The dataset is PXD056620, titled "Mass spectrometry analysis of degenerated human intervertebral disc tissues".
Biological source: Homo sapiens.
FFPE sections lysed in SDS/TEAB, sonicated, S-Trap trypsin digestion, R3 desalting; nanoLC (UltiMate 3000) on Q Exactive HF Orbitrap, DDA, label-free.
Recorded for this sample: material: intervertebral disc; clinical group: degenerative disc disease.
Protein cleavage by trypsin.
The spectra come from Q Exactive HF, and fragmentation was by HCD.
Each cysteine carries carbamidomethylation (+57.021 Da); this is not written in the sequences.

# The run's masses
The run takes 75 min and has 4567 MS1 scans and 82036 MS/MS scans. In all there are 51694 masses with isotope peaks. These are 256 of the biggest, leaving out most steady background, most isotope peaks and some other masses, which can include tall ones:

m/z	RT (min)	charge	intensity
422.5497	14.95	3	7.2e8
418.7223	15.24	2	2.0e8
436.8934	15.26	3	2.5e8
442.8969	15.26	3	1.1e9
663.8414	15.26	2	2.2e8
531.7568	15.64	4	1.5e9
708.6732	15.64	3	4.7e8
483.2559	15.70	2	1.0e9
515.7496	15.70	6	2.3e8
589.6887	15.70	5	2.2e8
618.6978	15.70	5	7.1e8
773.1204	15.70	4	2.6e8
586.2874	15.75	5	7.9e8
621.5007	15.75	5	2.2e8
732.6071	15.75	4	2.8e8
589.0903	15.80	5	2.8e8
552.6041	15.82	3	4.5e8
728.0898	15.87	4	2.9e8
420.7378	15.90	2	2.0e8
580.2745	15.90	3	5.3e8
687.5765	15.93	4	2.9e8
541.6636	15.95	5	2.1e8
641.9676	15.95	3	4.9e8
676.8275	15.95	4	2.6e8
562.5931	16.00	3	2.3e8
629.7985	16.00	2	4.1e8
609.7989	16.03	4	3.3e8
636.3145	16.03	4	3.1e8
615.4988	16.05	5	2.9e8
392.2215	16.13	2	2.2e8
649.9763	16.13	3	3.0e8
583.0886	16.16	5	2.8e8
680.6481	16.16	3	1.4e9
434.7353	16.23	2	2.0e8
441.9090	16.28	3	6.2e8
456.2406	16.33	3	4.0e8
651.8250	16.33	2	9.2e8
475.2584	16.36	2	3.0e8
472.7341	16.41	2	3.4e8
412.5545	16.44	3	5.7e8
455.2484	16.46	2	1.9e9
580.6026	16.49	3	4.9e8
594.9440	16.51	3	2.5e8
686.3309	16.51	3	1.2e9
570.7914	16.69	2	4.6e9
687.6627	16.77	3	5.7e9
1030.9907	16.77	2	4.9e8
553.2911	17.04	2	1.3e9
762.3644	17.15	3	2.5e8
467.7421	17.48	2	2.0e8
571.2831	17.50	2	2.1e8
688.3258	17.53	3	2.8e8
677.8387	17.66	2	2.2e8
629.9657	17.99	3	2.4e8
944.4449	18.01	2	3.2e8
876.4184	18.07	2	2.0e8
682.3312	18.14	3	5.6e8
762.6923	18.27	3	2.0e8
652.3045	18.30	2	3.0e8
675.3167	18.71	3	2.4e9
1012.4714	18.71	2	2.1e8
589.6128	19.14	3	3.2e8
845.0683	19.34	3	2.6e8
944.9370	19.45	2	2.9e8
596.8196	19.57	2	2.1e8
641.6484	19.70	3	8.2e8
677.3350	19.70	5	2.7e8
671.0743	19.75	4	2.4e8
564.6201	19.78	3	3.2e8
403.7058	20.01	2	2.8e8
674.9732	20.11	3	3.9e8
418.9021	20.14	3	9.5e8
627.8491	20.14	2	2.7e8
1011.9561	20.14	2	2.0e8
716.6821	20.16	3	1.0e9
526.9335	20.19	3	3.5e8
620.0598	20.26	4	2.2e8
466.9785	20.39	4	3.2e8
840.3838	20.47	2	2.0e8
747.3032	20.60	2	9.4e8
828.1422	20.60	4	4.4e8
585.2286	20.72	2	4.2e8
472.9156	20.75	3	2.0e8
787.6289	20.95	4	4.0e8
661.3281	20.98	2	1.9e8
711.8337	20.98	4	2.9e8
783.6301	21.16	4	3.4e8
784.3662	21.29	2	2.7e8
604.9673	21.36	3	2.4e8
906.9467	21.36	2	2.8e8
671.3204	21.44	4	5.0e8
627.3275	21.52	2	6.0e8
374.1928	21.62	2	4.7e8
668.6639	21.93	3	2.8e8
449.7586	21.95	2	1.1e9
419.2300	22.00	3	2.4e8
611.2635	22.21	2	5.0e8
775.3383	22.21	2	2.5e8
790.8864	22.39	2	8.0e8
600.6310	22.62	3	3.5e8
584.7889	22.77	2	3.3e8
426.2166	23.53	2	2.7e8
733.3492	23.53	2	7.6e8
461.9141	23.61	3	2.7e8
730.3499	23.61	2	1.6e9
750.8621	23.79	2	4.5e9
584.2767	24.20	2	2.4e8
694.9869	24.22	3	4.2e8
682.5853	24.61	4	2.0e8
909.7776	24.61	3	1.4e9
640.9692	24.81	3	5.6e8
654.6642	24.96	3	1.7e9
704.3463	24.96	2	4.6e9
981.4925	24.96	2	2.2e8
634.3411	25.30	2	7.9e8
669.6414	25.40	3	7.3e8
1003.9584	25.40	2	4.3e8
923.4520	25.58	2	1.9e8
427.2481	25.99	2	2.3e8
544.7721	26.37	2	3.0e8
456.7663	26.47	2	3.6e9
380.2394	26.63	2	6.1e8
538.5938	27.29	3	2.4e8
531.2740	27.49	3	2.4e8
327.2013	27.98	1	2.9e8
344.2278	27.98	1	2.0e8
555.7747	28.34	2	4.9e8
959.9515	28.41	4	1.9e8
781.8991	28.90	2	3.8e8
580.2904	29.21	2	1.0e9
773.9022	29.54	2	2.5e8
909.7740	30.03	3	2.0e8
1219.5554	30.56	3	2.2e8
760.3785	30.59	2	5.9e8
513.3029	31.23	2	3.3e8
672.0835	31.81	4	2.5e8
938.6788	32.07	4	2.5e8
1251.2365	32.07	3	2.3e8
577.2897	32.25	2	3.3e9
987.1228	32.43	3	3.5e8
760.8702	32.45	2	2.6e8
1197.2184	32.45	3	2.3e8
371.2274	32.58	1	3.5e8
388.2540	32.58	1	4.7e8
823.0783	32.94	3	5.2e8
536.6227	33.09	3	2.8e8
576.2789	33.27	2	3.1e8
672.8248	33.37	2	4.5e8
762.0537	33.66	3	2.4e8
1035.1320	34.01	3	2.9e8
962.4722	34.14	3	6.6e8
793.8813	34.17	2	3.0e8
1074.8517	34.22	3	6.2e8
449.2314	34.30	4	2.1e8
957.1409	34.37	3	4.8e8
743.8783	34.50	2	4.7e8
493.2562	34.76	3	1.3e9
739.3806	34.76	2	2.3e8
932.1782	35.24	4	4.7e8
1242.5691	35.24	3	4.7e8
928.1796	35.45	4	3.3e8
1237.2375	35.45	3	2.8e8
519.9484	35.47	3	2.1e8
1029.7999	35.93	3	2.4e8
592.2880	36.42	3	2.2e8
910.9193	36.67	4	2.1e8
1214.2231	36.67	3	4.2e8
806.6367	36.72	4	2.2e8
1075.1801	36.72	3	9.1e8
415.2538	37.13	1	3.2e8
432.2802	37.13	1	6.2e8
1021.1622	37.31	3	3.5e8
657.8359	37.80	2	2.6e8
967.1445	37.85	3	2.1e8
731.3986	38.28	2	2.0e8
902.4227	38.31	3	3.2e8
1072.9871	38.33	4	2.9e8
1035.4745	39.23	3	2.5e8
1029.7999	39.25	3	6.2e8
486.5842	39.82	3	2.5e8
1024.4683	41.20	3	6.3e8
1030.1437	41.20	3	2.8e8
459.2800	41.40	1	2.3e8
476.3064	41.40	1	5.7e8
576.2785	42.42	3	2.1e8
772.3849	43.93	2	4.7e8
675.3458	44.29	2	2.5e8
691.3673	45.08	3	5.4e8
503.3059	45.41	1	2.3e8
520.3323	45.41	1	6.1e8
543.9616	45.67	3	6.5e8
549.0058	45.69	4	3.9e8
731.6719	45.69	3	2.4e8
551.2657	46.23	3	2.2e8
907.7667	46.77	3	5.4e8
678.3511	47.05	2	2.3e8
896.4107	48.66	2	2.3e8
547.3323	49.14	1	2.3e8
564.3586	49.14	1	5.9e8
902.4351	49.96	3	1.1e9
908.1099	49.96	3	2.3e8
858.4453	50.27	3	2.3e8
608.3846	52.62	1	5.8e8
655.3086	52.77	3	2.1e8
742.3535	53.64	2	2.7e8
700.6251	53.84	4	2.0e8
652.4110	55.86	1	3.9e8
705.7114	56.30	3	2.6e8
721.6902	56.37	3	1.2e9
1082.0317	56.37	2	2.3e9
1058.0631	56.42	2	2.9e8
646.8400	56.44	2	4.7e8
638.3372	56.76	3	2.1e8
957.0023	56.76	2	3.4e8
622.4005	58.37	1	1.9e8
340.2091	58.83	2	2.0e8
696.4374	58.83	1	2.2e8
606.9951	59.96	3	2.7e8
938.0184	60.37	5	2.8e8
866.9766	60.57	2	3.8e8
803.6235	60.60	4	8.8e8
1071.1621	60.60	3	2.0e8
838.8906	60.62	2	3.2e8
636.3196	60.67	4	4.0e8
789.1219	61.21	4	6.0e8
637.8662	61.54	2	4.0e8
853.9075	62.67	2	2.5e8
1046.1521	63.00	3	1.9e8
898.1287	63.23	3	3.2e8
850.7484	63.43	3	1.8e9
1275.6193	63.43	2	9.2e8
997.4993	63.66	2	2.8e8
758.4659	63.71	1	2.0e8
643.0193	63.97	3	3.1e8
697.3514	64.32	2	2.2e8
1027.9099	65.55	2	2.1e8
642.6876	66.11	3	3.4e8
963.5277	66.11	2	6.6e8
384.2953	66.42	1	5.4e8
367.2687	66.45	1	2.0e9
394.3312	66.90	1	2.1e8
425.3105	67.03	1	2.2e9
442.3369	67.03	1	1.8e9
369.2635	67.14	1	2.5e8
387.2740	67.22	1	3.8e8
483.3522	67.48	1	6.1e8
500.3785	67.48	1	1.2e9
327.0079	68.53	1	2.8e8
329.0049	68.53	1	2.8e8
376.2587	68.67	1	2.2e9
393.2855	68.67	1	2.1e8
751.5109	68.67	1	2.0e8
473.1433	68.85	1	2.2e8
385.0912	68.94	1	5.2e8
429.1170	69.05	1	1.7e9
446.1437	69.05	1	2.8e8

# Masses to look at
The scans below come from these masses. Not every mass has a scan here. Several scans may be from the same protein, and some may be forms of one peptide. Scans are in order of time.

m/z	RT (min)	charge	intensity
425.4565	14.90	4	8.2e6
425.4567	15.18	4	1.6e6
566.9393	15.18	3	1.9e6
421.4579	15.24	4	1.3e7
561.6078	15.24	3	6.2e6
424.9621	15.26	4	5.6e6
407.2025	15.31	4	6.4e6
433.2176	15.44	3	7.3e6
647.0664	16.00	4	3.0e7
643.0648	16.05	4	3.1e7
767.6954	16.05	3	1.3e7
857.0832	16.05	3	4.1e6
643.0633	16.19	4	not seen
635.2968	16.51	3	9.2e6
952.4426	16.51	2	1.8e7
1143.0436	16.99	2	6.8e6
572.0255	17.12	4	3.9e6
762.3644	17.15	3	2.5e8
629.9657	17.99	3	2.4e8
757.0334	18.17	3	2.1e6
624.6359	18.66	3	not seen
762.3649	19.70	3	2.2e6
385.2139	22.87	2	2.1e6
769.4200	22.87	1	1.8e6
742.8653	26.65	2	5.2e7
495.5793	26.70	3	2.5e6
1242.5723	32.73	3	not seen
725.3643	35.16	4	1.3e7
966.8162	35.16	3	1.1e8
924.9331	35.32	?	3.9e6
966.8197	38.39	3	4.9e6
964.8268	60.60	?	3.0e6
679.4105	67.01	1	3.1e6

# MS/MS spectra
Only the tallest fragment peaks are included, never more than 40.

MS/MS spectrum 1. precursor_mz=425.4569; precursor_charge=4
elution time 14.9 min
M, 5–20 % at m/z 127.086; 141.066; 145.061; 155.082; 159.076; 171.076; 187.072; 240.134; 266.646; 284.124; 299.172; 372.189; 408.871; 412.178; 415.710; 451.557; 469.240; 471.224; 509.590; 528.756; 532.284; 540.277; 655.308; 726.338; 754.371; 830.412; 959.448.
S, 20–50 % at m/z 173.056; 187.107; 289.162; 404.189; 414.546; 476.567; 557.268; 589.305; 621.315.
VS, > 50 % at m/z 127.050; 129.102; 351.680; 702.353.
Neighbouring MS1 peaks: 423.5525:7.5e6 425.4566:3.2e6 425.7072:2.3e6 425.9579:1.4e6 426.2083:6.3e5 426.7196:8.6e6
Sequence: GDVGEKGPEGAP[Oxidation]GKDGGR
Probability: 90%
Also possible: none close
Fragment ions: 127.086: GP-CO internal, 145.061: a2, 155.082: GP internal, 159.076: GE-CO internal, 171.076: P[Oxidation]G internal, 173.056: b2, 187.072: GE internal, 266.646: y5²⁺, 284.124: GPE internal, 289.162: y3, 299.172: P[Oxidation]GK internal, 351.680: y7²⁺, 372.189: GEKG internal, 404.189: y4, 414.546: y13³⁺, 415.710: y9²⁺, 471.224: y10-H2O²⁺, 476.567: y15³⁺, 509.590: y16³⁺, 528.756: y11²⁺, 532.284: y5, 557.268: y12²⁺, 589.305: y6, 621.315: y13²⁺, 702.353: y7, 830.412: y9, 959.448: y10

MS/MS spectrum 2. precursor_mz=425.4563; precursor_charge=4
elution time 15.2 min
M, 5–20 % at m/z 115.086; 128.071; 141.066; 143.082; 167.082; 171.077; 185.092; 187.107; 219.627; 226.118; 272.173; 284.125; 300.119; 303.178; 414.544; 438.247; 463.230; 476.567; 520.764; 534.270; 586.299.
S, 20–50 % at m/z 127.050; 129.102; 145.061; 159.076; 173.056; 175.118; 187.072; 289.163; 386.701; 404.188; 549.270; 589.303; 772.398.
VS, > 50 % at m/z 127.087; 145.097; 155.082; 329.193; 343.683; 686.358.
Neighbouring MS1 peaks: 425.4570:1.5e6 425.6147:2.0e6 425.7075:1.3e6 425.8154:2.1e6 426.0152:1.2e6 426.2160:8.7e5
Sequence: not identified

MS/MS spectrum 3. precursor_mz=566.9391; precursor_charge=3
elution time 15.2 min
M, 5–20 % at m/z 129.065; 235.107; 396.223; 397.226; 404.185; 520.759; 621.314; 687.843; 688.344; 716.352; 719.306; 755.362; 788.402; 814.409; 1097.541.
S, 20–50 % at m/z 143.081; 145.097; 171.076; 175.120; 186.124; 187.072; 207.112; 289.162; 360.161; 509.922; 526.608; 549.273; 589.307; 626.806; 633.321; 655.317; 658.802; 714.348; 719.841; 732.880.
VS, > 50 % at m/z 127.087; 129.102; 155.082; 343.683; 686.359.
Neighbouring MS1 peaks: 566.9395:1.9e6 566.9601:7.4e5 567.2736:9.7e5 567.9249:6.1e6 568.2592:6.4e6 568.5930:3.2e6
Sequence: none found

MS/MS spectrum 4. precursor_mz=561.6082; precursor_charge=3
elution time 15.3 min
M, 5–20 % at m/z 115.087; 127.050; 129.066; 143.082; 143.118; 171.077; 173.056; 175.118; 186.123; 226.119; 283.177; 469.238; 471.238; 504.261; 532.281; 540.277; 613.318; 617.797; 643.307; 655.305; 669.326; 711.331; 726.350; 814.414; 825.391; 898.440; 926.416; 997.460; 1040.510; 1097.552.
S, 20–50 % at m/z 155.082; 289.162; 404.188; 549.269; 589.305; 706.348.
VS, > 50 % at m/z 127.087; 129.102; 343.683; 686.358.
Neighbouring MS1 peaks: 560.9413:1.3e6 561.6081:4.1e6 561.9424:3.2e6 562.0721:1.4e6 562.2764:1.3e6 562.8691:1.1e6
Compared with scan 1, this peptide measures about 16.00 Da lighter. The peaks in common include scan 1's b2, y3, y4, y5 and y6. Moved by the same mass, divided by the ion's charge: that scan's y7 to 686.358, y7²⁺ to 343.683, y9 to 814.414, y12²⁺ to 549.269, y13²⁺ to 613.318.
Sequence: GDVGEKGPEGAPGKDGGR
Probability: 99%
Also possible: none close
Fragment ions: 127.087: GP-CO internal, 129.066: GA internal, 155.082: GP internal, 173.056: b2, 175.118: y1, 186.123: KG internal, 226.119: GAP internal, 283.177: KGP internal, 289.162: y3, 343.683: y7²⁺, 404.188: y4, 471.238: y15³⁺, 504.261: y16³⁺, 532.281: y5, 549.269: y12²⁺, 589.305: y6, 613.318: y13²⁺, 643.307: b7, 669.326: y7-NH3, 686.358: y7, 706.348: y15²⁺, 726.350: b16²⁺, 814.414: y9, 926.416: b10, 997.460: b11, 1040.510: y11, 1097.552: y12

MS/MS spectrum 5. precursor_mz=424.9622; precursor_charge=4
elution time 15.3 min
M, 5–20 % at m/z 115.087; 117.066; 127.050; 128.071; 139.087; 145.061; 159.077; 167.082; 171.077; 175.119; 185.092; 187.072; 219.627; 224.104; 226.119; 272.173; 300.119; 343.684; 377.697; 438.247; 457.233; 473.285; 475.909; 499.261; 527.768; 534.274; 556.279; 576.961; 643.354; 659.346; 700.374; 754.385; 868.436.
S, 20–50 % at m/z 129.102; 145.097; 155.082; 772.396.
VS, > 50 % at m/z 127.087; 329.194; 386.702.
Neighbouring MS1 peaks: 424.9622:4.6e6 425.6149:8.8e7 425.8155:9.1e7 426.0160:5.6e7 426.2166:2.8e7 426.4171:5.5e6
Sequence: GDVGEKGPEGAPGK[Methyl]DGGR
Probability: 30%
Also possible: anything else [70%]
Fragment ions: 145.061: a2, 175.119: y1, 377.697: y8-NH3²⁺, 475.909: y15³⁺, 527.768: y11²⁺, 556.279: y12²⁺, 700.374: y7, 754.385: y8-NH3

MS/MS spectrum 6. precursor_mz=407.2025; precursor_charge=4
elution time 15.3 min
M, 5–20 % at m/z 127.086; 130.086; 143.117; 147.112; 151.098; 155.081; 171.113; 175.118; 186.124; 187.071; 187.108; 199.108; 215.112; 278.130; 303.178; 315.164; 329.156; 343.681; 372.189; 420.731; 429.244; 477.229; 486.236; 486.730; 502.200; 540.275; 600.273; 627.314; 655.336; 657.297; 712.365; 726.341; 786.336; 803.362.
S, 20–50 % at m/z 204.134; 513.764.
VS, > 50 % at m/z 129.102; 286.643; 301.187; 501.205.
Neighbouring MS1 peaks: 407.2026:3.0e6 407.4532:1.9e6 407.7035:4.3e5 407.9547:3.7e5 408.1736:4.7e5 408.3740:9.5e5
Sequence: GDRGDVGEKGPEGAPGK
Probability: 99%
Also possible: none close
Fragment ions: 127.086: GP-CO internal, 129.102: y1-H2O, 130.086: y1-NH3, 147.112: y1, 151.098: y3²⁺, 155.081: GP internal, 186.124: y2-H2O, 187.071: GE internal, 187.108: y2-NH3, 204.134: y2, 301.187: y3, 315.164: GEK internal, 329.156: b3, 372.189: GEKG internal, 420.731: y9²⁺, 429.244: y5, 477.229: b10-H2O²⁺, 486.236: b10²⁺, 501.205: b5, 513.764: y11²⁺, 540.275: y6-H2O, 600.273: b6, 655.336: y7, 657.297: b7, 712.365: y8, 786.336: b8

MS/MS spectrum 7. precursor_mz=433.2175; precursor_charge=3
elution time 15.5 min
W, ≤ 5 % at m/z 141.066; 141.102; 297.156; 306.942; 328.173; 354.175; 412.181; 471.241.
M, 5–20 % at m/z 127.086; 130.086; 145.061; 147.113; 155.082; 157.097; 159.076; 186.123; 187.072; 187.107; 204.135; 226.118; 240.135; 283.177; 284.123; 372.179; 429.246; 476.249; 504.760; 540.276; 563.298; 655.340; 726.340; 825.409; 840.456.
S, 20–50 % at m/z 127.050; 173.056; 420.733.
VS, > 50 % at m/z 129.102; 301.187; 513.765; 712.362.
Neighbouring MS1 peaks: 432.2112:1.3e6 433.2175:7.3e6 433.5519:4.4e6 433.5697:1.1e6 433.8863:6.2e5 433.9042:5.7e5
Relative to scan 6, the neutral mass is about 328.15 Da lighter. The peaks in common include scan 6's y1, y2, y3, y5, y7, y8, y9²⁺ and y11²⁺. Shifted by that mass: scan 6's b5 to 173.056 (b2 here).
Sequence: GDVGEKGPEGAPGK
Probability: 99%
Also possible: none close
Fragment ions: 127.086: GP-CO internal, 129.102: y1-H2O, 130.086: y1-NH3, 145.061: a2, 147.113: y1, 155.082: GP internal, 157.097: VG internal, 159.076: GE-CO internal, 173.056: b2, 186.123: y2-H2O, 187.072: GE internal, 187.107: y2-NH3, 204.135: y2, 226.118: GAP internal, 283.177: y3-H2O, 284.123: GPE internal, 301.187: y3, 328.173: y7²⁺, 420.733: y9²⁺, 429.246: y5, 476.249: y10-H2O²⁺, 504.760: y11-H2O²⁺, 513.765: y11²⁺, 540.276: y6-H2O, 563.298: y12²⁺, 655.340: y7, 712.362: y8, 840.456: y9

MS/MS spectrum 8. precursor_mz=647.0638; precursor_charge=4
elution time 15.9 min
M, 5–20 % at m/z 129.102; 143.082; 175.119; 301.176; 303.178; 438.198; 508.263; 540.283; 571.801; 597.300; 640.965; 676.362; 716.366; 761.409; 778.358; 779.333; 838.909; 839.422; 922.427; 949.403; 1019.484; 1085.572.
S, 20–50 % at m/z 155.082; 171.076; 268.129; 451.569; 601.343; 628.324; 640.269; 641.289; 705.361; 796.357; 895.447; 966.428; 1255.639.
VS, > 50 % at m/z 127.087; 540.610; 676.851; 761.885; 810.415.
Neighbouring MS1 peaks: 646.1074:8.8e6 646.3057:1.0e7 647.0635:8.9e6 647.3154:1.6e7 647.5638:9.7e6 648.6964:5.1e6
Sequence: VGPP[Oxidation]GSNGNP[Oxidation]GPP[Oxidation]GPP[Oxidation]GPSGKDGP[Oxidation]KGAR
Probability: 35%
Also possible: anything else [65%]
Fragment ions: 127.087: GP-CO internal, 129.102: a2, 143.082: P[Oxidation]G-CO internal, 155.082: GP internal, 171.076: P[Oxidation]G internal, 175.119: y1, 268.129: GPP[Oxidation] internal, 301.176: y6²⁺, 303.178: y3, 438.198: P[Oxidation]GPP[Oxidation]G internal, 451.569: y14³⁺, 508.263: y16³⁺, 540.610: y17³⁺, 571.801: y12²⁺, 597.300: y19³⁺, 601.343: y6, 628.324: y13²⁺, 676.851: y14²⁺, 705.361: y15²⁺, 716.366: y7, 761.885: y16²⁺, 779.333: b9-NH3, 796.357: b9, 810.415: y17²⁺, 895.447: y19²⁺, 949.403: b11-NH3, 966.428: b11, 1085.572: y11, 1255.639: y13

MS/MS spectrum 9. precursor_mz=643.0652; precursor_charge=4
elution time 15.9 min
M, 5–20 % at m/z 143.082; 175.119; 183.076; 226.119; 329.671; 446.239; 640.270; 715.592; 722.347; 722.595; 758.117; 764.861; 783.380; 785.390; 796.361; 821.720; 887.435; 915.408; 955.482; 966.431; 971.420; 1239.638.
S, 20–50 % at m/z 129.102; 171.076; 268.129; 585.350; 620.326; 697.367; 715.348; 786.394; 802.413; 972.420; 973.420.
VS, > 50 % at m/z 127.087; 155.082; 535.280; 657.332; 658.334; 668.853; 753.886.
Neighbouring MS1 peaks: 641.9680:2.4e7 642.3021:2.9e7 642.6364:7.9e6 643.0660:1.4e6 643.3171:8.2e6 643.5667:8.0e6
Sequence: VGPP[Oxidation]GSNGNP[Oxidation]GPP[Oxidation]GPP[Oxidation]GPSGKDGPKGAR
Probability: 35%
Also possible: anything else [65%]
Fragment ions: 127.087: GP-CO internal, 129.102: a2, 143.082: P[Oxidation]G-CO internal, 155.082: GP internal, 171.076: P[Oxidation]G internal, 175.119: y1, 268.129: GPP[Oxidation] internal, 446.239: y14³⁺, 535.280: y17³⁺, 585.350: y6, 620.326: y13²⁺, 668.853: y14²⁺, 697.367: y15²⁺, 753.886: y16²⁺, 796.361: b9, 802.413: y17²⁺, 966.431: b11, 1239.638: y13

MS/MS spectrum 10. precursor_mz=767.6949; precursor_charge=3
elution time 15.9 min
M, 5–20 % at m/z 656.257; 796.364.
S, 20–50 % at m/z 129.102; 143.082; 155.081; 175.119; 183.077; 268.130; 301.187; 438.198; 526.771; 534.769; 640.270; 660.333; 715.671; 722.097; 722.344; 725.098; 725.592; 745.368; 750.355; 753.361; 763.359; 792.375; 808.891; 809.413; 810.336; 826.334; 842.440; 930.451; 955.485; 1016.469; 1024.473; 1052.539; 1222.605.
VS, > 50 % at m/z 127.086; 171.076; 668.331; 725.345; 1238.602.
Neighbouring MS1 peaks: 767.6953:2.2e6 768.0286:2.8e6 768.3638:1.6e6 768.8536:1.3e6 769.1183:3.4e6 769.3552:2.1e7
Sequence: VGPP[Oxidation]GSNGNP[Oxidation]GP[Oxidation]P[Oxidation]GPP[Oxidation]GPSGKDGPK
Probability: 20%
Also possible: VGP[Oxidation]P[Oxidation]GSNGNP[Oxidation]GPP[Oxidation]GPP[Oxidation]GPSGKDGPK [15%]; anything else [65%]
The doubt is over which residue is modified.
Fragment ions, taking the likeliest candidate: 129.102: a2, 268.130: GPP[Oxidation] internal, 301.187: y3, 438.198: P[Oxidation]GPP[Oxidation]G internal, 526.771: y11²⁺, 668.331: y14²⁺, 715.671: y23³⁺, 753.361: y16²⁺, 796.364: b9, 842.440: y9, 955.485: y10, 1024.473: y22²⁺, 1052.539: y11, 1222.605: y13

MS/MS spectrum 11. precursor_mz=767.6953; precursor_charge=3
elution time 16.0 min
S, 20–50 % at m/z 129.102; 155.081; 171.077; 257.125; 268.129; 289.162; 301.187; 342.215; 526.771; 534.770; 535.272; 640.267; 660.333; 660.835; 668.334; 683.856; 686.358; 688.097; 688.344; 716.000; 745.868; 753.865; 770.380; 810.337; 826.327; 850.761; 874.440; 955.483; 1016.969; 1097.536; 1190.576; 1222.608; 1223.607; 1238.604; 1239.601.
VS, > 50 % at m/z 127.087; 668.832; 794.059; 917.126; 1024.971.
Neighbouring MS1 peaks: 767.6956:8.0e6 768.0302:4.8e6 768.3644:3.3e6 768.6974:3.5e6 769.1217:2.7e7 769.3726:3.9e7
Sequence: VGPP[Oxidation]GSNGNP[Oxidation]GPP[Oxidation]GP[Oxidation]P[Oxidation]GPSGKDGPK
Probability: 10%
Also possible: VGP[Oxidation]P[Oxidation]GSNGNP[Oxidation]GPP[Oxidation]GPP[Oxidation]GPSGKDGPK [10%]; VGPP[Oxidation]GSNGNP[Oxidation]GP[Oxidation]P[Oxidation]GPP[Oxidation]GPSGKDGPK [10%]; anything else [70%]
The doubt is over which residue is modified.
Fragment ions, taking the likeliest candidate: 129.102: a2, 301.187: y3, 534.770: y11²⁺, 535.272: y11²⁺+i, 668.334: y14²⁺, 668.832: y14²⁺+i, 955.483: y10, 1238.604: y13, 1239.601: y13+i

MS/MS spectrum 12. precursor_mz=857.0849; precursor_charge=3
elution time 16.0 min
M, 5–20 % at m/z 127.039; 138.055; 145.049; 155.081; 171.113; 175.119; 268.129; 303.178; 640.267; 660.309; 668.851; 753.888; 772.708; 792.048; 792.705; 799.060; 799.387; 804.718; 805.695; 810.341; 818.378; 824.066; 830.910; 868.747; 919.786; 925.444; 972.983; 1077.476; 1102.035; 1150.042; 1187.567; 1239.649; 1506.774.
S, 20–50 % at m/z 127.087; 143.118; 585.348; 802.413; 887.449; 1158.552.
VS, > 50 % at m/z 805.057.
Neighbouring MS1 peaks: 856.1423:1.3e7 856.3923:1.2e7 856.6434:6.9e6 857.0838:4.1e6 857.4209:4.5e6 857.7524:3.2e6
Sequence: VGPP[Oxidation]GSNGNP[Oxidation]GPP[Oxidation]GPP[Oxidation]GPSGKDGPKGAR
Probability: 35%
Also possible: anything else [65%]
Fragment ions: 175.119: y1, 268.129: GPP[Oxidation] internal, 303.178: y3, 585.348: y6, 668.851: y14²⁺, 753.888: y16²⁺, 772.708: y25³⁺, 802.413: y17²⁺, 805.057: y26³⁺, 824.066: y27³⁺, 887.449: y19²⁺, 972.983: y21²⁺, 1102.035: y24²⁺, 1150.042: y25-NH3²⁺, 1158.552: y25²⁺, 1239.649: y13, 1506.774: y16

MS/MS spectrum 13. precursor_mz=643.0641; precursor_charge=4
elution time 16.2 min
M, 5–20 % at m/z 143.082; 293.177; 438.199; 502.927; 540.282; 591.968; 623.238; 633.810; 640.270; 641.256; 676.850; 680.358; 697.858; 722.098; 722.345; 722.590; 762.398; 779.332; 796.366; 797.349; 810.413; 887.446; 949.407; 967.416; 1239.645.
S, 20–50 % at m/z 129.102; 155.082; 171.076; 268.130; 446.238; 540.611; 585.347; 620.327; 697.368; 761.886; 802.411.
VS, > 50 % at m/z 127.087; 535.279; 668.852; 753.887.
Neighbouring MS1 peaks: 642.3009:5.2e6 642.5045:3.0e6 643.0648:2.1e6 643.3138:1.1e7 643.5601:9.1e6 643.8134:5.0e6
Sequence: VGPP[Oxidation]GSNGNP[Oxidation]GPP[Oxidation]GPP[Oxidation]GPSGKDGPKGAR
Probability: 30%
Also possible: anything else [70%]
Fragment ions: 127.087: GP-CO internal, 129.102: a2, 143.082: P[Oxidation]G-CO internal, 155.082: GP internal, 171.076: P[Oxidation]G internal, 268.130: GPP[Oxidation] internal, 293.177: y6²⁺, 438.199: P[Oxidation]GPP[Oxidation]G internal, 446.238: y14³⁺, 502.927: y16³⁺, 535.279: y17³⁺, 540.282: P[Oxidation]GPSGK internal, 585.347: y6, 591.968: y19³⁺, 620.327: y13²⁺, 668.852: y14²⁺, 697.368: y15²⁺, 753.887: y16²⁺, 779.332: b9-NH3, 796.366: b9, 802.411: y17²⁺, 887.446: y19²⁺, 949.407: b11-NH3, 1239.645: y13

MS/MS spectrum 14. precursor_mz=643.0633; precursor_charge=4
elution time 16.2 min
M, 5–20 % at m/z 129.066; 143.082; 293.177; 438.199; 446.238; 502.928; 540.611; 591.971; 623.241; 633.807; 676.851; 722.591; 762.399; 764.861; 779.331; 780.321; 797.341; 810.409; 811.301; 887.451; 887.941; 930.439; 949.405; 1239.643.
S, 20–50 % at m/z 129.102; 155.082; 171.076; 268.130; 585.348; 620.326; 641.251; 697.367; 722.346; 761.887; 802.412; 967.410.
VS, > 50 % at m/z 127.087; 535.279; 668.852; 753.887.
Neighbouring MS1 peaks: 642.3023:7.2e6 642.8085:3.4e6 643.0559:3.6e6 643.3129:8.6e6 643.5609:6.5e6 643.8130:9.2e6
Sequence: VGPP[Oxidation]GSNGNP[Oxidation]GPP[Oxidation]GPP[Oxidation]GPSGKDGPKGAR
Probability: 30%
Also possible: anything else [70%]
Fragment ions: 127.087: GP-CO internal, 129.066: GA internal, 129.102: a2, 143.082: P[Oxidation]G-CO internal, 155.082: GP internal, 171.076: P[Oxidation]G internal, 268.130: GPP[Oxidation] internal, 293.177: y6²⁺, 438.199: P[Oxidation]GPP[Oxidation]G internal, 446.238: y14³⁺, 502.928: y16³⁺, 535.279: y17³⁺, 585.348: y6, 591.971: y19³⁺, 620.326: y13²⁺, 668.852: y14²⁺, 697.367: y15²⁺, 753.887: y16²⁺, 779.331: b9-NH3, 802.412: y17²⁺, 887.451: y19²⁺, 949.405: b11-NH3, 1239.643: y13

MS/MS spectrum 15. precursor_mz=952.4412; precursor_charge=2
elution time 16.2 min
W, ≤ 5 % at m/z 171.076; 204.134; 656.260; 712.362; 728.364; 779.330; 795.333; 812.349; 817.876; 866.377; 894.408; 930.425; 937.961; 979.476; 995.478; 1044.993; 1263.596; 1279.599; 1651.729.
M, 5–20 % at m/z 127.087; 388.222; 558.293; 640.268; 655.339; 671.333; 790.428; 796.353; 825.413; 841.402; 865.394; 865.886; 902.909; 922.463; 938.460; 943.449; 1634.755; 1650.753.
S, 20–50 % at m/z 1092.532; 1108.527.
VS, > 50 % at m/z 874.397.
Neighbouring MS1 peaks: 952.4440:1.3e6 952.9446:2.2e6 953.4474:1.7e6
Sequence: VGP[Oxidation]P[Oxidation]GSNGNP[Oxidation]GPP[Oxidation]GPP[Oxidation]GPSGK
Probability: 55%
Also possible: VGP[Oxidation]P[Oxidation]GSNGNPGP[Oxidation]P[Oxidation]GPP[Oxidation]GPSGK [5%]; anything else [40%]
The doubt is over which residue is modified.
Fragment ions, taking the likeliest candidate: 171.076: GP[Oxidation] internal, 204.134: y2, 388.222: y4, 558.293: y6, 655.339: y7, 712.362: y8, 795.333: b9-NH3, 812.349: b9, 817.876: y18²⁺, 825.413: y9, 865.394: y19-H2O²⁺, 865.886: y19-NH3²⁺, 874.397: y19²⁺, 894.408: y20-NH3²⁺, 902.909: y20²⁺, 922.463: y10, 943.449: prec-H2O²⁺, 979.476: y11, 1092.532: y12, 1263.596: y14, 1634.755: y18

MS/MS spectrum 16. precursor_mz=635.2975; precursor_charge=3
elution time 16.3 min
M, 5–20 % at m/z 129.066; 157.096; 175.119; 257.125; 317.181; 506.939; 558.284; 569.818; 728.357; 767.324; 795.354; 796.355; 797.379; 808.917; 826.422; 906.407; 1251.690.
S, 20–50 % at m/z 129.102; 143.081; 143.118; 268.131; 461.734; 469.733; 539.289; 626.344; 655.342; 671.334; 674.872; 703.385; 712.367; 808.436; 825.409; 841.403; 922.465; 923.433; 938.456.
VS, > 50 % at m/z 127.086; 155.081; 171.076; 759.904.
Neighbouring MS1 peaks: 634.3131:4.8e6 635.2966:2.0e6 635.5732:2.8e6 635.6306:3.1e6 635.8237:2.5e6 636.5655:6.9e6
Sequence: VGPP[Oxidation]GSNGNP[Oxidation]GPP[Oxidation]GP[Oxidation]P[Oxidation]GPSGK
Probability: 20%
Also possible: VGPP[Oxidation]GSNGNP[Oxidation]GP[Oxidation]P[Oxidation]GPP[Oxidation]GPSGK [10%]; anything else [70%]
The doubt is over which residue is modified.
Fragment ions, taking the likeliest candidate: 129.102: a2, 157.096: b2, 469.733: y10²⁺, 558.284: y6, 671.334: y7, 728.357: y8, 796.355: b9, 841.403: y9, 938.456: y10

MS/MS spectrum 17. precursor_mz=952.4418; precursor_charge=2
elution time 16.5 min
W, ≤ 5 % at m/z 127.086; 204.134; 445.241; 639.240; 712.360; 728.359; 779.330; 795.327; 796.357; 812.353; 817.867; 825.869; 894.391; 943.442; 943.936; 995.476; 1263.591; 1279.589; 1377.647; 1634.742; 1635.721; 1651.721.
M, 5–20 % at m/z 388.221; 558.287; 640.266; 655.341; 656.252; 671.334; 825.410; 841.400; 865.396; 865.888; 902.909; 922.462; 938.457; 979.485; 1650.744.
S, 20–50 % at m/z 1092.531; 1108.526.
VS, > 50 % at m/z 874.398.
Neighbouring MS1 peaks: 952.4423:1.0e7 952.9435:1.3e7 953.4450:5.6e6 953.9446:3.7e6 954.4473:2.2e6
Sequence: VGP[Oxidation]P[Oxidation]GSNGNP[Oxidation]GPP[Oxidation]GPP[Oxidation]GPSGK
Probability: 60%
Also possible: anything else [40%]
Fragment ions: 204.134: y2, 388.221: y4, 445.241: y5, 558.287: y6, 655.341: y7, 712.360: y8, 795.327: b9-NH3, 812.353: b9, 817.867: y18²⁺, 825.410: y9, 865.396: y19-H2O²⁺, 865.888: y19-NH3²⁺, 874.398: y19²⁺, 894.391: y20-NH3²⁺, 902.909: y20²⁺, 922.462: y10, 943.442: prec-H2O²⁺, 943.936: prec-NH3²⁺, 979.485: y11, 1092.531: y12, 1263.591: y14, 1377.647: y15, 1634.742: y18

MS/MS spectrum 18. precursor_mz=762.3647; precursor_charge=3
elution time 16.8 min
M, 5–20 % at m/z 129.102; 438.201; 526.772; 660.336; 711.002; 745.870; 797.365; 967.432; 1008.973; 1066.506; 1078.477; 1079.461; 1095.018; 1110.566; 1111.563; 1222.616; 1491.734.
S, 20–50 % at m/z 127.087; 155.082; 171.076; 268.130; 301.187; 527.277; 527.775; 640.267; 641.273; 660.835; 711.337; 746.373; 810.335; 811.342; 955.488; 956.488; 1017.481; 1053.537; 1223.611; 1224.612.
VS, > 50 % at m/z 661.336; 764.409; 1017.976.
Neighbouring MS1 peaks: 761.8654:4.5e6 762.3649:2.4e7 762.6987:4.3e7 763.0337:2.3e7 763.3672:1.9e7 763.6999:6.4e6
Sequence: VGPP[Oxidation]GSNGNP[Oxidation]GPP[Oxidation]GPP[Oxidation]GPSGKDGPK
Probability: 30%
Also possible: anything else [70%]
Fragment ions: 129.102: a2, 301.187: y3, 526.772: y11²⁺, 527.277: y5-NH3, 660.336: y14²⁺, 955.488: y10, 1222.616: y13

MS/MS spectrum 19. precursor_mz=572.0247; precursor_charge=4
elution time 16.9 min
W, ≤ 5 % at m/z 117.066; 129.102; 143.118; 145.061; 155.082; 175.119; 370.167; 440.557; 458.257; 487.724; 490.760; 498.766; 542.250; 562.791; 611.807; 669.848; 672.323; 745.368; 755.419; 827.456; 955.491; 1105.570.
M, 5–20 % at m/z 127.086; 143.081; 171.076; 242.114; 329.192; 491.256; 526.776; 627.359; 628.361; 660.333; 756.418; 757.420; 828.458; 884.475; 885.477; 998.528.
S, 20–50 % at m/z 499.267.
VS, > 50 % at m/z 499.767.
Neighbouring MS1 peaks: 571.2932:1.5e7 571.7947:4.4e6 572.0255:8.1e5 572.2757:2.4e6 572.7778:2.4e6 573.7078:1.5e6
Sequence: VGPP[Oxidation]GSNGNP[Oxidation]GPP[Oxidation]GPP[Oxidation]GPSGKDGPK
Probability: 30%
Also possible: anything else [70%]
Fragment ions: 129.102: a2, 440.557: y14³⁺, 526.776: y11²⁺, 611.807: y13²⁺, 660.333: y14²⁺, 745.368: y16²⁺, 955.491: y10

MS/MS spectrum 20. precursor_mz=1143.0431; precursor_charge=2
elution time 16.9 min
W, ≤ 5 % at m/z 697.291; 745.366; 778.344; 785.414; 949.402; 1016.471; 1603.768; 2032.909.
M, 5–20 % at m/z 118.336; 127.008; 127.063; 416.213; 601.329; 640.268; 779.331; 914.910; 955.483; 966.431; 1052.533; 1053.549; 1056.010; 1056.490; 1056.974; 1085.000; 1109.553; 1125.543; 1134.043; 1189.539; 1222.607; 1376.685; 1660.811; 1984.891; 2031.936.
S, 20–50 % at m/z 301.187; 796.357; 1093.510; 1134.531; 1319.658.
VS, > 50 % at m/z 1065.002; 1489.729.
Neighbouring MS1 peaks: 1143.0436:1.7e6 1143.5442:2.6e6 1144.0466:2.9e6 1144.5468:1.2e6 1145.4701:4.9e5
Sequence: VGPP[Oxidation]GSNGNP[Oxidation]GPP[Oxidation]GPP[Oxidation]GPSGKDGPK
Probability: 70%
Also possible: anything else [30%]
Fragment ions: 301.187: y3, 416.213: y4, 601.329: y6, 745.366: y16²⁺, 778.344: b9-H2O, 779.331: b9-NH3, 785.414: y8, 796.357: b9, 949.402: b11-NH3, 955.483: y10, 966.431: b11, 1016.471: y22²⁺, 1052.533: y11, 1056.490: y23-NH3²⁺, 1065.002: y23²⁺, 1085.000: y24-NH3²⁺, 1093.510: y24²⁺, 1109.553: y12, 1134.043: prec-H2O²⁺, 1134.531: prec-NH3²⁺, 1222.607: y13, 1319.658: y14, 1376.685: y15, 1489.729: y16, 1603.768: y17, 1984.891: b22, 2031.936: y22

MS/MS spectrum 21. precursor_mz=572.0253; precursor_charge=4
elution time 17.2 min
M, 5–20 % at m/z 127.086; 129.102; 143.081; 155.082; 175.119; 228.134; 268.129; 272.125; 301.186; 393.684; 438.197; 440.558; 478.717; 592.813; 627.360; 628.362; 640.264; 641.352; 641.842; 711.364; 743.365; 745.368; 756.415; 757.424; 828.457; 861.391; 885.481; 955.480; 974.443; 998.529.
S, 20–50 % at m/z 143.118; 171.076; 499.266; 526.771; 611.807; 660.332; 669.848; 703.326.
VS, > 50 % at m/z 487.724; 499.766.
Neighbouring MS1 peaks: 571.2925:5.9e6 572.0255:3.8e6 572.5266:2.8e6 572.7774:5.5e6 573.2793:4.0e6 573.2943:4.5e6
Sequence: VGPP[Oxidation]GSNGNP[Oxidation]GPP[Oxidation]GPP[Oxidation]GPSGKDGPK
Probability: 35%
Also possible: anything else [65%]
Fragment ions: 129.102: a2, 268.129: GPP[Oxidation] internal, 301.186: y3, 438.197: P[Oxidation]GPP[Oxidation]G internal, 440.558: y14³⁺, 526.771: y11²⁺, 611.807: y13²⁺, 660.332: y14²⁺, 745.368: y16²⁺, 955.480: y10

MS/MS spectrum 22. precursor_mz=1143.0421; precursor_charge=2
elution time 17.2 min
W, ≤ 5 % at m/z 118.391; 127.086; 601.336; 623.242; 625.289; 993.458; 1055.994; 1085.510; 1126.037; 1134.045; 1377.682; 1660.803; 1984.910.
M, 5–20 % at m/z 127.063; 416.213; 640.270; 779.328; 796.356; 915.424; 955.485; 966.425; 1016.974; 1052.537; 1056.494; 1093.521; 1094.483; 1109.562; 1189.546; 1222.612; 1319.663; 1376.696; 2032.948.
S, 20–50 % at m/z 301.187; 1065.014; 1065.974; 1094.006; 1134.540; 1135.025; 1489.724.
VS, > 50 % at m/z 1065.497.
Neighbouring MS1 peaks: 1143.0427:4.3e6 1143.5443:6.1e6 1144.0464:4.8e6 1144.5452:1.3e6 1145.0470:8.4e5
Sequence: VGPP[Oxidation]GSNGNP[Oxidation]GPP[Oxidation]GPP[Oxidation]GPSGKDGPK
Probability: 60%
Also possible: anything else [40%]
Fragment ions: 301.187: y3, 416.213: y4, 601.336: y6, 625.289: b7, 779.328: b9-NH3, 796.356: b9, 955.485: y10, 966.425: b11, 1052.537: y11, 1055.994: y23-H2O²⁺, 1056.494: y23-NH3²⁺, 1065.014: y23²⁺, 1093.521: y24²⁺, 1109.562: y12, 1134.045: prec-H2O²⁺, 1134.540: prec-NH3²⁺, 1222.612: y13, 1319.663: y14, 1376.696: y15, 1489.724: y16, 1660.803: y18, 1984.910: b22

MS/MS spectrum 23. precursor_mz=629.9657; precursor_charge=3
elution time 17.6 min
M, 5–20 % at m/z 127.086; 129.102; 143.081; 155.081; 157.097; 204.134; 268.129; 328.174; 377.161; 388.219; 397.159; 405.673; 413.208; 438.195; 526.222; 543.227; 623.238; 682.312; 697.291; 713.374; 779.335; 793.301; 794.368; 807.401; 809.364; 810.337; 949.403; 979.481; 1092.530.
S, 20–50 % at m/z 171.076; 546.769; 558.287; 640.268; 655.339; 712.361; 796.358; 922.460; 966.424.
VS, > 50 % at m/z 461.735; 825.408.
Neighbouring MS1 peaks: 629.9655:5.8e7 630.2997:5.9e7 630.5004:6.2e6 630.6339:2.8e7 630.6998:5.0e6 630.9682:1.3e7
Sequence: VGPP[Oxidation]GSNGNP[Oxidation]GPP[Oxidation]GPP[Oxidation]GPSGK
Probability: 65%
Also possible: anything else [35%]
Fragment ions: 127.086: GP-CO internal, 129.102: a2, 143.081: P[Oxidation]G-CO internal, 155.081: GP internal, 157.097: b2, 171.076: P[Oxidation]G internal, 204.134: y2, 268.129: GPP[Oxidation] internal, 328.174: y7²⁺, 388.219: y4, 413.208: y9²⁺, 438.195: P[Oxidation]GPP[Oxidation]G internal, 461.735: y10²⁺, 526.222: PP[Oxidation]GSNG internal, 546.769: y12²⁺, 558.287: y6, 655.339: y7, 682.312: b8, 712.361: y8, 779.335: b9-NH3, 796.358: b9, 807.401: y9-H2O, 809.364: y18-NH3²⁺, 825.408: y9, 922.460: y10, 949.403: b11-NH3, 966.424: b11, 979.481: y11, 1092.530: y12

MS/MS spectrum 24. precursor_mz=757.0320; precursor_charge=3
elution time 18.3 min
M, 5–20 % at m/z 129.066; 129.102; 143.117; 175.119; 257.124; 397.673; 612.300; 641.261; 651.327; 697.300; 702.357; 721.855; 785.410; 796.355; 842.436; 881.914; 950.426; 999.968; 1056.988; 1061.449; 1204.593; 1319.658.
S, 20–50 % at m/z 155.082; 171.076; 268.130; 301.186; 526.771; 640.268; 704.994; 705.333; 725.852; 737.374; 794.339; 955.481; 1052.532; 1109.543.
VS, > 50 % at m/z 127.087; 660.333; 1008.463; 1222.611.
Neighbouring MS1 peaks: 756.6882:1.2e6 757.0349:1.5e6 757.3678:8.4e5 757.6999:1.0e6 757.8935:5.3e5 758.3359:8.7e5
Sequence: VGPP[Oxidation]GSNGNPGPP[Oxidation]GPP[Oxidation]GPSGKDGPK
Probability: 35%
Also possible: anything else [65%]
Fragment ions: 127.087: GP-CO internal, 129.102: a2, 155.082: GP internal, 171.076: P[Oxidation]G internal, 268.130: GPP[Oxidation] internal, 301.186: y3, 526.771: y11²⁺, 651.327: y14-H2O²⁺, 660.333: y14²⁺, 737.374: y16²⁺, 785.410: y8, 796.355: b9, 842.436: y9, 950.426: b11, 955.481: y10, 999.968: y22-NH3²⁺, 1008.463: y22²⁺, 1052.532: y11, 1056.988: y23²⁺, 1109.543: y12, 1204.593: y13-H2O, 1222.611: y13, 1319.658: y14

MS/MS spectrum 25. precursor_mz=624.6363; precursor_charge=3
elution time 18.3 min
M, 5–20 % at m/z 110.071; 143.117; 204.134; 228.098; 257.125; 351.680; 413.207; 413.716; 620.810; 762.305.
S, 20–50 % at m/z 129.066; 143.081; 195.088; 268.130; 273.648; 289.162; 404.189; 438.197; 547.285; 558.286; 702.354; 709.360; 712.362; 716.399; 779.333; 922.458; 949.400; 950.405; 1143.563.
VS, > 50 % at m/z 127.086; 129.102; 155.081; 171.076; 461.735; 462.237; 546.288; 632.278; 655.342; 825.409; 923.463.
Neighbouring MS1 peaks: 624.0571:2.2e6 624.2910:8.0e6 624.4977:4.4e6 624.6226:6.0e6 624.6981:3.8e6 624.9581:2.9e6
Sequence: VGPP[Oxidation]GSNGNPGPP[Oxidation]GPP[Oxidation]GPSGK
Probability: 25%
Also possible: VGPPGSNGNP[Oxidation]GPP[Oxidation]GPP[Oxidation]GPSGK [10%]; anything else [65%]
The doubt is over which residue is modified.
Fragment ions, taking the likeliest candidate: 129.102: a2, 204.134: y2, 268.130: GPP[Oxidation] internal, 413.207: y9²⁺, 438.197: P[Oxidation]GPP[Oxidation]G internal, 461.735: y10²⁺, 558.286: y6, 655.342: y7, 712.362: y8, 779.333: b9-NH3, 825.409: y9, 922.458: y10

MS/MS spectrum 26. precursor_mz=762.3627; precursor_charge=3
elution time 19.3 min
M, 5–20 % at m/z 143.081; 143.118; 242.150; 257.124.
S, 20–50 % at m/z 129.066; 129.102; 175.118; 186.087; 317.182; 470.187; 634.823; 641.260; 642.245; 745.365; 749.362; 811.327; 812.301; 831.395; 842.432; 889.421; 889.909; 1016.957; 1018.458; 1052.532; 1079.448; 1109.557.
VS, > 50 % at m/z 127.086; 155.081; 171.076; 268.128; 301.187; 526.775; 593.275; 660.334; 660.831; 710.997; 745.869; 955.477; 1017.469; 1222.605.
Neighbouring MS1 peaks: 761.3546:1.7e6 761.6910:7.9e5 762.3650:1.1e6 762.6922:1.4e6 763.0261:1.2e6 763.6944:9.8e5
Sequence: VGPP[Oxidation]GSNGNP[Oxidation]GPP[Oxidation]GPP[Oxidation]GPSGKDGPK
Probability: 35%
Also possible: anything else [65%]
Fragment ions: 129.102: a2, 268.128: GPP[Oxidation] internal, 301.187: y3, 526.775: y11²⁺, 660.334: y14²⁺, 660.831: y14²⁺+i, 745.365: y16²⁺, 745.869: y16²⁺+i, 842.432: y9, 955.477: y10, 1052.532: y11, 1109.557: y12, 1222.605: y13

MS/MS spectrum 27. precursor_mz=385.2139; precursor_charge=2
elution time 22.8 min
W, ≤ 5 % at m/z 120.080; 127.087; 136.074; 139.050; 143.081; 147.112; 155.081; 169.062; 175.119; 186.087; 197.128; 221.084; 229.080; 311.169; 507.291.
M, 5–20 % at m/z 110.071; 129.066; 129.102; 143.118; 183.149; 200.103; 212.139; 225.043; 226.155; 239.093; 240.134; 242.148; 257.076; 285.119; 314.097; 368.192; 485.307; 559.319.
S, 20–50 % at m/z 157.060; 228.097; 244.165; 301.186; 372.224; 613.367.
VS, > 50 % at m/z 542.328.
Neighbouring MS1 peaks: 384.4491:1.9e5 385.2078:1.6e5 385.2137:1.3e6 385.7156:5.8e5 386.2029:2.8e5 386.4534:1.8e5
Sequence: [Formyl]-GAAGIAGPK
Probability: 90%
Also possible: none close
Fragment ions: 127.087: GP-CO internal, 129.066: a2, 129.102: y1-H2O, 139.050: b2-H2O, 143.081: AA internal, 147.112: y1, 155.081: GP internal, 157.060: b2, 200.103: a3, 226.155: y2-H2O, 228.097: b3, 242.148: AGI internal, 244.165: y2, 285.119: b4, 301.186: y3, 372.224: y4, 485.307: y5, 542.328: y6, 613.367: y7

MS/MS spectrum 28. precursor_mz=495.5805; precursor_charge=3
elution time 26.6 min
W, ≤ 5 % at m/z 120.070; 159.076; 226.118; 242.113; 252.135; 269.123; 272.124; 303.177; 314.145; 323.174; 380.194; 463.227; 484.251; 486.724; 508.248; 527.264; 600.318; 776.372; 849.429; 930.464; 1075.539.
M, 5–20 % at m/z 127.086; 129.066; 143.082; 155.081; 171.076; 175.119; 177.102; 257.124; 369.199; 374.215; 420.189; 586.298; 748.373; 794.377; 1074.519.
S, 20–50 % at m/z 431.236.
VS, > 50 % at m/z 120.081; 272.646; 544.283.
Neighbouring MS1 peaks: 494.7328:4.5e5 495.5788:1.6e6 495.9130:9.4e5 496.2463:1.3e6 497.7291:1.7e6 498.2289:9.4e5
Sequence: GAQGPPGATGFP[Oxidation]GAAGR
Probability: 90%
Also possible: none close
Fragment ions: 120.081: imm(F), 127.086: GP-CO internal, 129.066: b2, 143.082: AA internal, 155.081: GP internal, 159.076: TG internal, 171.076: P[Oxidation]G internal, 175.119: y1, 226.118: PGA internal, 242.113: P[Oxidation]GA internal, 252.135: GPP internal, 257.124: b3, 272.646: y6²⁺, 303.177: y3, 314.145: b4, 323.174: PPGA internal, 374.215: y4, 380.194: QGPP internal, 431.236: y5, 508.248: b6, 544.283: y6, 586.298: y13²⁺, 748.373: y8, 776.372: b10-H2O, 794.377: b10

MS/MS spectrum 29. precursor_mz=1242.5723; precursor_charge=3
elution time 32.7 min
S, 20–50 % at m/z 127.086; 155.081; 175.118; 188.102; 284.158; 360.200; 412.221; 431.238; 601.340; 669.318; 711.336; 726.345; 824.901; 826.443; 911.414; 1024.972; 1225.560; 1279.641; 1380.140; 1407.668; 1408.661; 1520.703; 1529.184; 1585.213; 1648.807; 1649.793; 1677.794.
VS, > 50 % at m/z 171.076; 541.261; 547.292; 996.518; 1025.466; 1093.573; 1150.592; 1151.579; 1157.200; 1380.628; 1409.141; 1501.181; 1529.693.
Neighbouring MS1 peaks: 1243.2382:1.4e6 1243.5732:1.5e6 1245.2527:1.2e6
Sequence: AGEP[Oxidation]GLQGP[Oxidation]AGPP[Oxidation]GEKGEP[Oxidation]GDDGPSGAEGPP[Oxidation]GPQGLAGQR
Probability: 35%
Also possible: anything else [65%]
Fragment ions: 127.086: GP-CO internal, 155.081: GP internal, 171.076: P[Oxidation]G internal, 175.118: y1, 360.200: y3, 412.221: P[Oxidation]GLQ internal, 431.238: y4, 541.261: b6, 547.292: y11²⁺, 601.340: y6, 669.318: b7, 726.345: b8, 824.901: y18²⁺, 826.443: y8, 996.518: y10, 1024.972: y22²⁺, 1025.466: y22²⁺+i, 1093.573: y11, 1150.592: y12, 1279.641: y13, 1380.140: y29²⁺, 1408.661: y30²⁺, 1520.703: y33-NH3²⁺, 1529.184: y33²⁺, 1529.693: y33²⁺+i, 1648.807: y18, 1649.793: y35²⁺, 1677.794: b18

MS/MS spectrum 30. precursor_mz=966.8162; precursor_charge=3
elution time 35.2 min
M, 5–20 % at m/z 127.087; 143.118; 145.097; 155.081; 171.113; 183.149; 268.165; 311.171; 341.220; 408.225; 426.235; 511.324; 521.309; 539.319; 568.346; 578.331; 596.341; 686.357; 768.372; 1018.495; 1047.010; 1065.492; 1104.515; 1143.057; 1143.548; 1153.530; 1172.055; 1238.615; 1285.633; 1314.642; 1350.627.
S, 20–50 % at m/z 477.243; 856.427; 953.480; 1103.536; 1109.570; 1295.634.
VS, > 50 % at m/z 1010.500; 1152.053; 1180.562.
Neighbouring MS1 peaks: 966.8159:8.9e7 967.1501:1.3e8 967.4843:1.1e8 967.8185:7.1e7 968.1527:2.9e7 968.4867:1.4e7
Sequence: unidentified

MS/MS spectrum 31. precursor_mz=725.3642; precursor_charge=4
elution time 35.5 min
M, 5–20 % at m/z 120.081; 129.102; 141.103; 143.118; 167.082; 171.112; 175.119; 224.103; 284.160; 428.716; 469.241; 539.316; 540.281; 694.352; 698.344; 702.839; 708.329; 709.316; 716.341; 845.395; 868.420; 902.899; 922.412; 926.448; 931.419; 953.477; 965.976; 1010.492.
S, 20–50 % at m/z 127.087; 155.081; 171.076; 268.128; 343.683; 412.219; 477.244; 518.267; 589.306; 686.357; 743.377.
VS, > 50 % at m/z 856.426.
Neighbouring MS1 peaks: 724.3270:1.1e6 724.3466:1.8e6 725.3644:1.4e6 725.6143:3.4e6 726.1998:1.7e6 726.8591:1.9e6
Sequence: GLTGPIGP[Oxidation]P[Oxidation]GPAGANGEKGEVGPP[Oxidation]GPAGSAGAR
Probability: 15%
Also possible: GLTGPIGPP[Oxidation]GP[Oxidation]AGANGEKGEVGPP[Oxidation]GPAGSAGAR [15%]; anything else [70%]
The doubt is over which residue is modified.
Fragment ions, taking the likeliest candidate: 127.087: GP-CO internal, 143.118: a2, 155.081: GP internal, 171.076: GP[Oxidation] internal, 171.112: b2, 175.119: y1, 268.128: P[Oxidation]GP internal, 284.160: IGP[Oxidation] internal, 343.683: y8²⁺, 428.716: y10²⁺, 477.244: y11²⁺, 518.267: y6, 539.316: b6, 589.306: y7, 686.357: y8, 743.377: y9, 856.426: y10, 926.448: y21²⁺, 953.477: y11, 1010.492: y12

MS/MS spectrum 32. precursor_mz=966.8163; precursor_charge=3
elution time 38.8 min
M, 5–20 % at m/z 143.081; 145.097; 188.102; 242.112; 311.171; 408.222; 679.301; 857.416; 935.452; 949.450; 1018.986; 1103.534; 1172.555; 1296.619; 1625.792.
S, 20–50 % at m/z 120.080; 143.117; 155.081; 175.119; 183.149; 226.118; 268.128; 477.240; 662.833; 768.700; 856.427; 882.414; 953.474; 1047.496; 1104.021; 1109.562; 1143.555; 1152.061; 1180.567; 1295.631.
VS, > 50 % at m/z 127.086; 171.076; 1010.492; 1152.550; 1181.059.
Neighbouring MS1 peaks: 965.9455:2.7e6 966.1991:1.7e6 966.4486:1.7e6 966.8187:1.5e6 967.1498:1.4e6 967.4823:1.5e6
Sequence: GLTGPIGPP[Oxidation]GP[Oxidation]AGANGEKGEVGPP[Oxidation]GPAGSAGAR
Probability: 25%
Also possible: GLTGPIGP[Oxidation]P[Oxidation]GPAGANGEKGEVGPP[Oxidation]GPAGSAGAR [5%]; anything else [70%]
The doubt is over which residue is modified.
Fragment ions, taking the likeliest candidate: 143.117: a2, 175.119: y1, 226.118: GPA internal, 242.112: GP[Oxidation]A internal, 268.128: GPP[Oxidation] internal, 311.171: b4-H2O, 408.222: b5-H2O, 477.240: y11²⁺, 856.427: y10, 935.452: y11-H2O, 953.474: y11, 1010.492: y12, 1103.534: y25²⁺, 1109.562: y13, 1143.555: y26-NH3²⁺, 1152.061: y26²⁺, 1180.567: y27²⁺, 1295.631: y15

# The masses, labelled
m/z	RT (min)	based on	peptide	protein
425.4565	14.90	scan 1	GDVGEKGPEGAP[Oxidation]GKDGGR	COL2A1
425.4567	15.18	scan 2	unknown	-
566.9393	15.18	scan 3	unknown	-
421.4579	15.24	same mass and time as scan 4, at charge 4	GDVGEKGPEGAPGKDGGR	COL2A1
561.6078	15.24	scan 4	GDVGEKGPEGAPGKDGGR	COL2A1
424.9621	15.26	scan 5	GDVGEKGPEGAPGK[Methyl]DGGR (only a guess)	COL2A1, if the peptide is right
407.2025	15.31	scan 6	GDRGDVGEKGPEGAPGK	COL2A1
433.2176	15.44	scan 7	GDVGEKGPEGAPGK	COL2A1
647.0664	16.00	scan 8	VGPP[Oxidation]GSNGNP[Oxidation]GPP[Oxidation]GPP[Oxidation]GPSGKDGP[Oxidation]KGAR (only a guess)	COL2A1, if the peptide is right
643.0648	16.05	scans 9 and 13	VGPP[Oxidation]GSNGNP[Oxidation]GPP[Oxidation]GPP[Oxidation]GPSGKDGPKGAR (only a guess)	COL2A1, if the peptide is right
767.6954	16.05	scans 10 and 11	VGPP[Oxidation]GSNGNP[Oxidation]GP[Oxidation]P[Oxidation]GPP[Oxidation]GPSGKDGPK (only a guess)	COL2A1, if the peptide is right
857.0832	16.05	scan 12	VGPP[Oxidation]GSNGNP[Oxidation]GPP[Oxidation]GPP[Oxidation]GPSGKDGPKGAR (only a guess)	COL2A1, if the peptide is right
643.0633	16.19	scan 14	VGPP[Oxidation]GSNGNP[Oxidation]GPP[Oxidation]GPP[Oxidation]GPSGKDGPKGAR (only a guess)	COL2A1, if the peptide is right
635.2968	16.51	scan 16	VGPP[Oxidation]GSNGNP[Oxidation]GPP[Oxidation]GP[Oxidation]P[Oxidation]GPSGK (only a guess)	COL2A1, if the peptide is right
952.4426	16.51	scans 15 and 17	VGP[Oxidation]P[Oxidation]GSNGNP[Oxidation]GPP[Oxidation]GPP[Oxidation]GPSGK (uncertain)	COL2A1, if the peptide is right
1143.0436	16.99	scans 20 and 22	VGPP[Oxidation]GSNGNP[Oxidation]GPP[Oxidation]GPP[Oxidation]GPSGKDGPK (uncertain)	COL2A1, if the peptide is right
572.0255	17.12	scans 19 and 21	VGPP[Oxidation]GSNGNP[Oxidation]GPP[Oxidation]GPP[Oxidation]GPSGKDGPK (only a guess)	COL2A1, if the peptide is right
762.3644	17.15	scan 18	VGPP[Oxidation]GSNGNP[Oxidation]GPP[Oxidation]GPP[Oxidation]GPSGKDGPK (only a guess)	COL2A1, if the peptide is right
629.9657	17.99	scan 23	VGPP[Oxidation]GSNGNP[Oxidation]GPP[Oxidation]GPP[Oxidation]GPSGK (uncertain)	COL2A1, if the peptide is right
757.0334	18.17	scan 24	VGPP[Oxidation]GSNGNPGPP[Oxidation]GPP[Oxidation]GPSGKDGPK (only a guess)	COL2A1, if the peptide is right
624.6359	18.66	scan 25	VGPP[Oxidation]GSNGNPGPP[Oxidation]GPP[Oxidation]GPSGK (only a guess)	COL2A1, if the peptide is right
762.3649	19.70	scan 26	VGPP[Oxidation]GSNGNP[Oxidation]GPP[Oxidation]GPP[Oxidation]GPSGKDGPK (only a guess)	COL2A1, if the peptide is right
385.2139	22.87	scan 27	[Formyl]-GAAGIAGPK	COL2A1
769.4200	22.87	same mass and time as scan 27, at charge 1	[Formyl]-GAAGIAGPK	COL2A1
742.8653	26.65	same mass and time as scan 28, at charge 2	GAQGPPGATGFP[Oxidation]GAAGR	COL2A1
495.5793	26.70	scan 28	GAQGPPGATGFP[Oxidation]GAAGR	COL2A1
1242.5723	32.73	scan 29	AGEP[Oxidation]GLQGP[Oxidation]AGPP[Oxidation]GEKGEP[Oxidation]GDDGPSGAEGPP[Oxidation]GPQGLAGQR (only a guess)	COL2A1, if the peptide is right
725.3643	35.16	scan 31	GLTGPIGP[Oxidation]P[Oxidation]GPAGANGEKGEVGPP[Oxidation]GPAGSAGAR (only a guess)	COL2A1, if the peptide is right
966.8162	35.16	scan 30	unknown	-
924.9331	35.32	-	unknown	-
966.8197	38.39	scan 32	GLTGPIGPP[Oxidation]GP[Oxidation]AGANGEKGEVGPP[Oxidation]GPAGSAGAR (only a guess)	COL2A1, if the peptide is right
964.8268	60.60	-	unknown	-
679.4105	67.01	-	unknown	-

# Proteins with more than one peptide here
- Scans 1, 4, 6, 7, 27 and 28: 5 peptides of Collagen alpha-1(II) chain (COL2A1, P02458). These scans cover residues 756-785 and 888-904 of its 1487 residues. Scans 5, 8, 9, 10, 11, 12, 13, 14, 15, 16, 17, 18, 19, 20, 21, 22, 23, 24, 25, 26, 29, 31 and 32 may belong here too.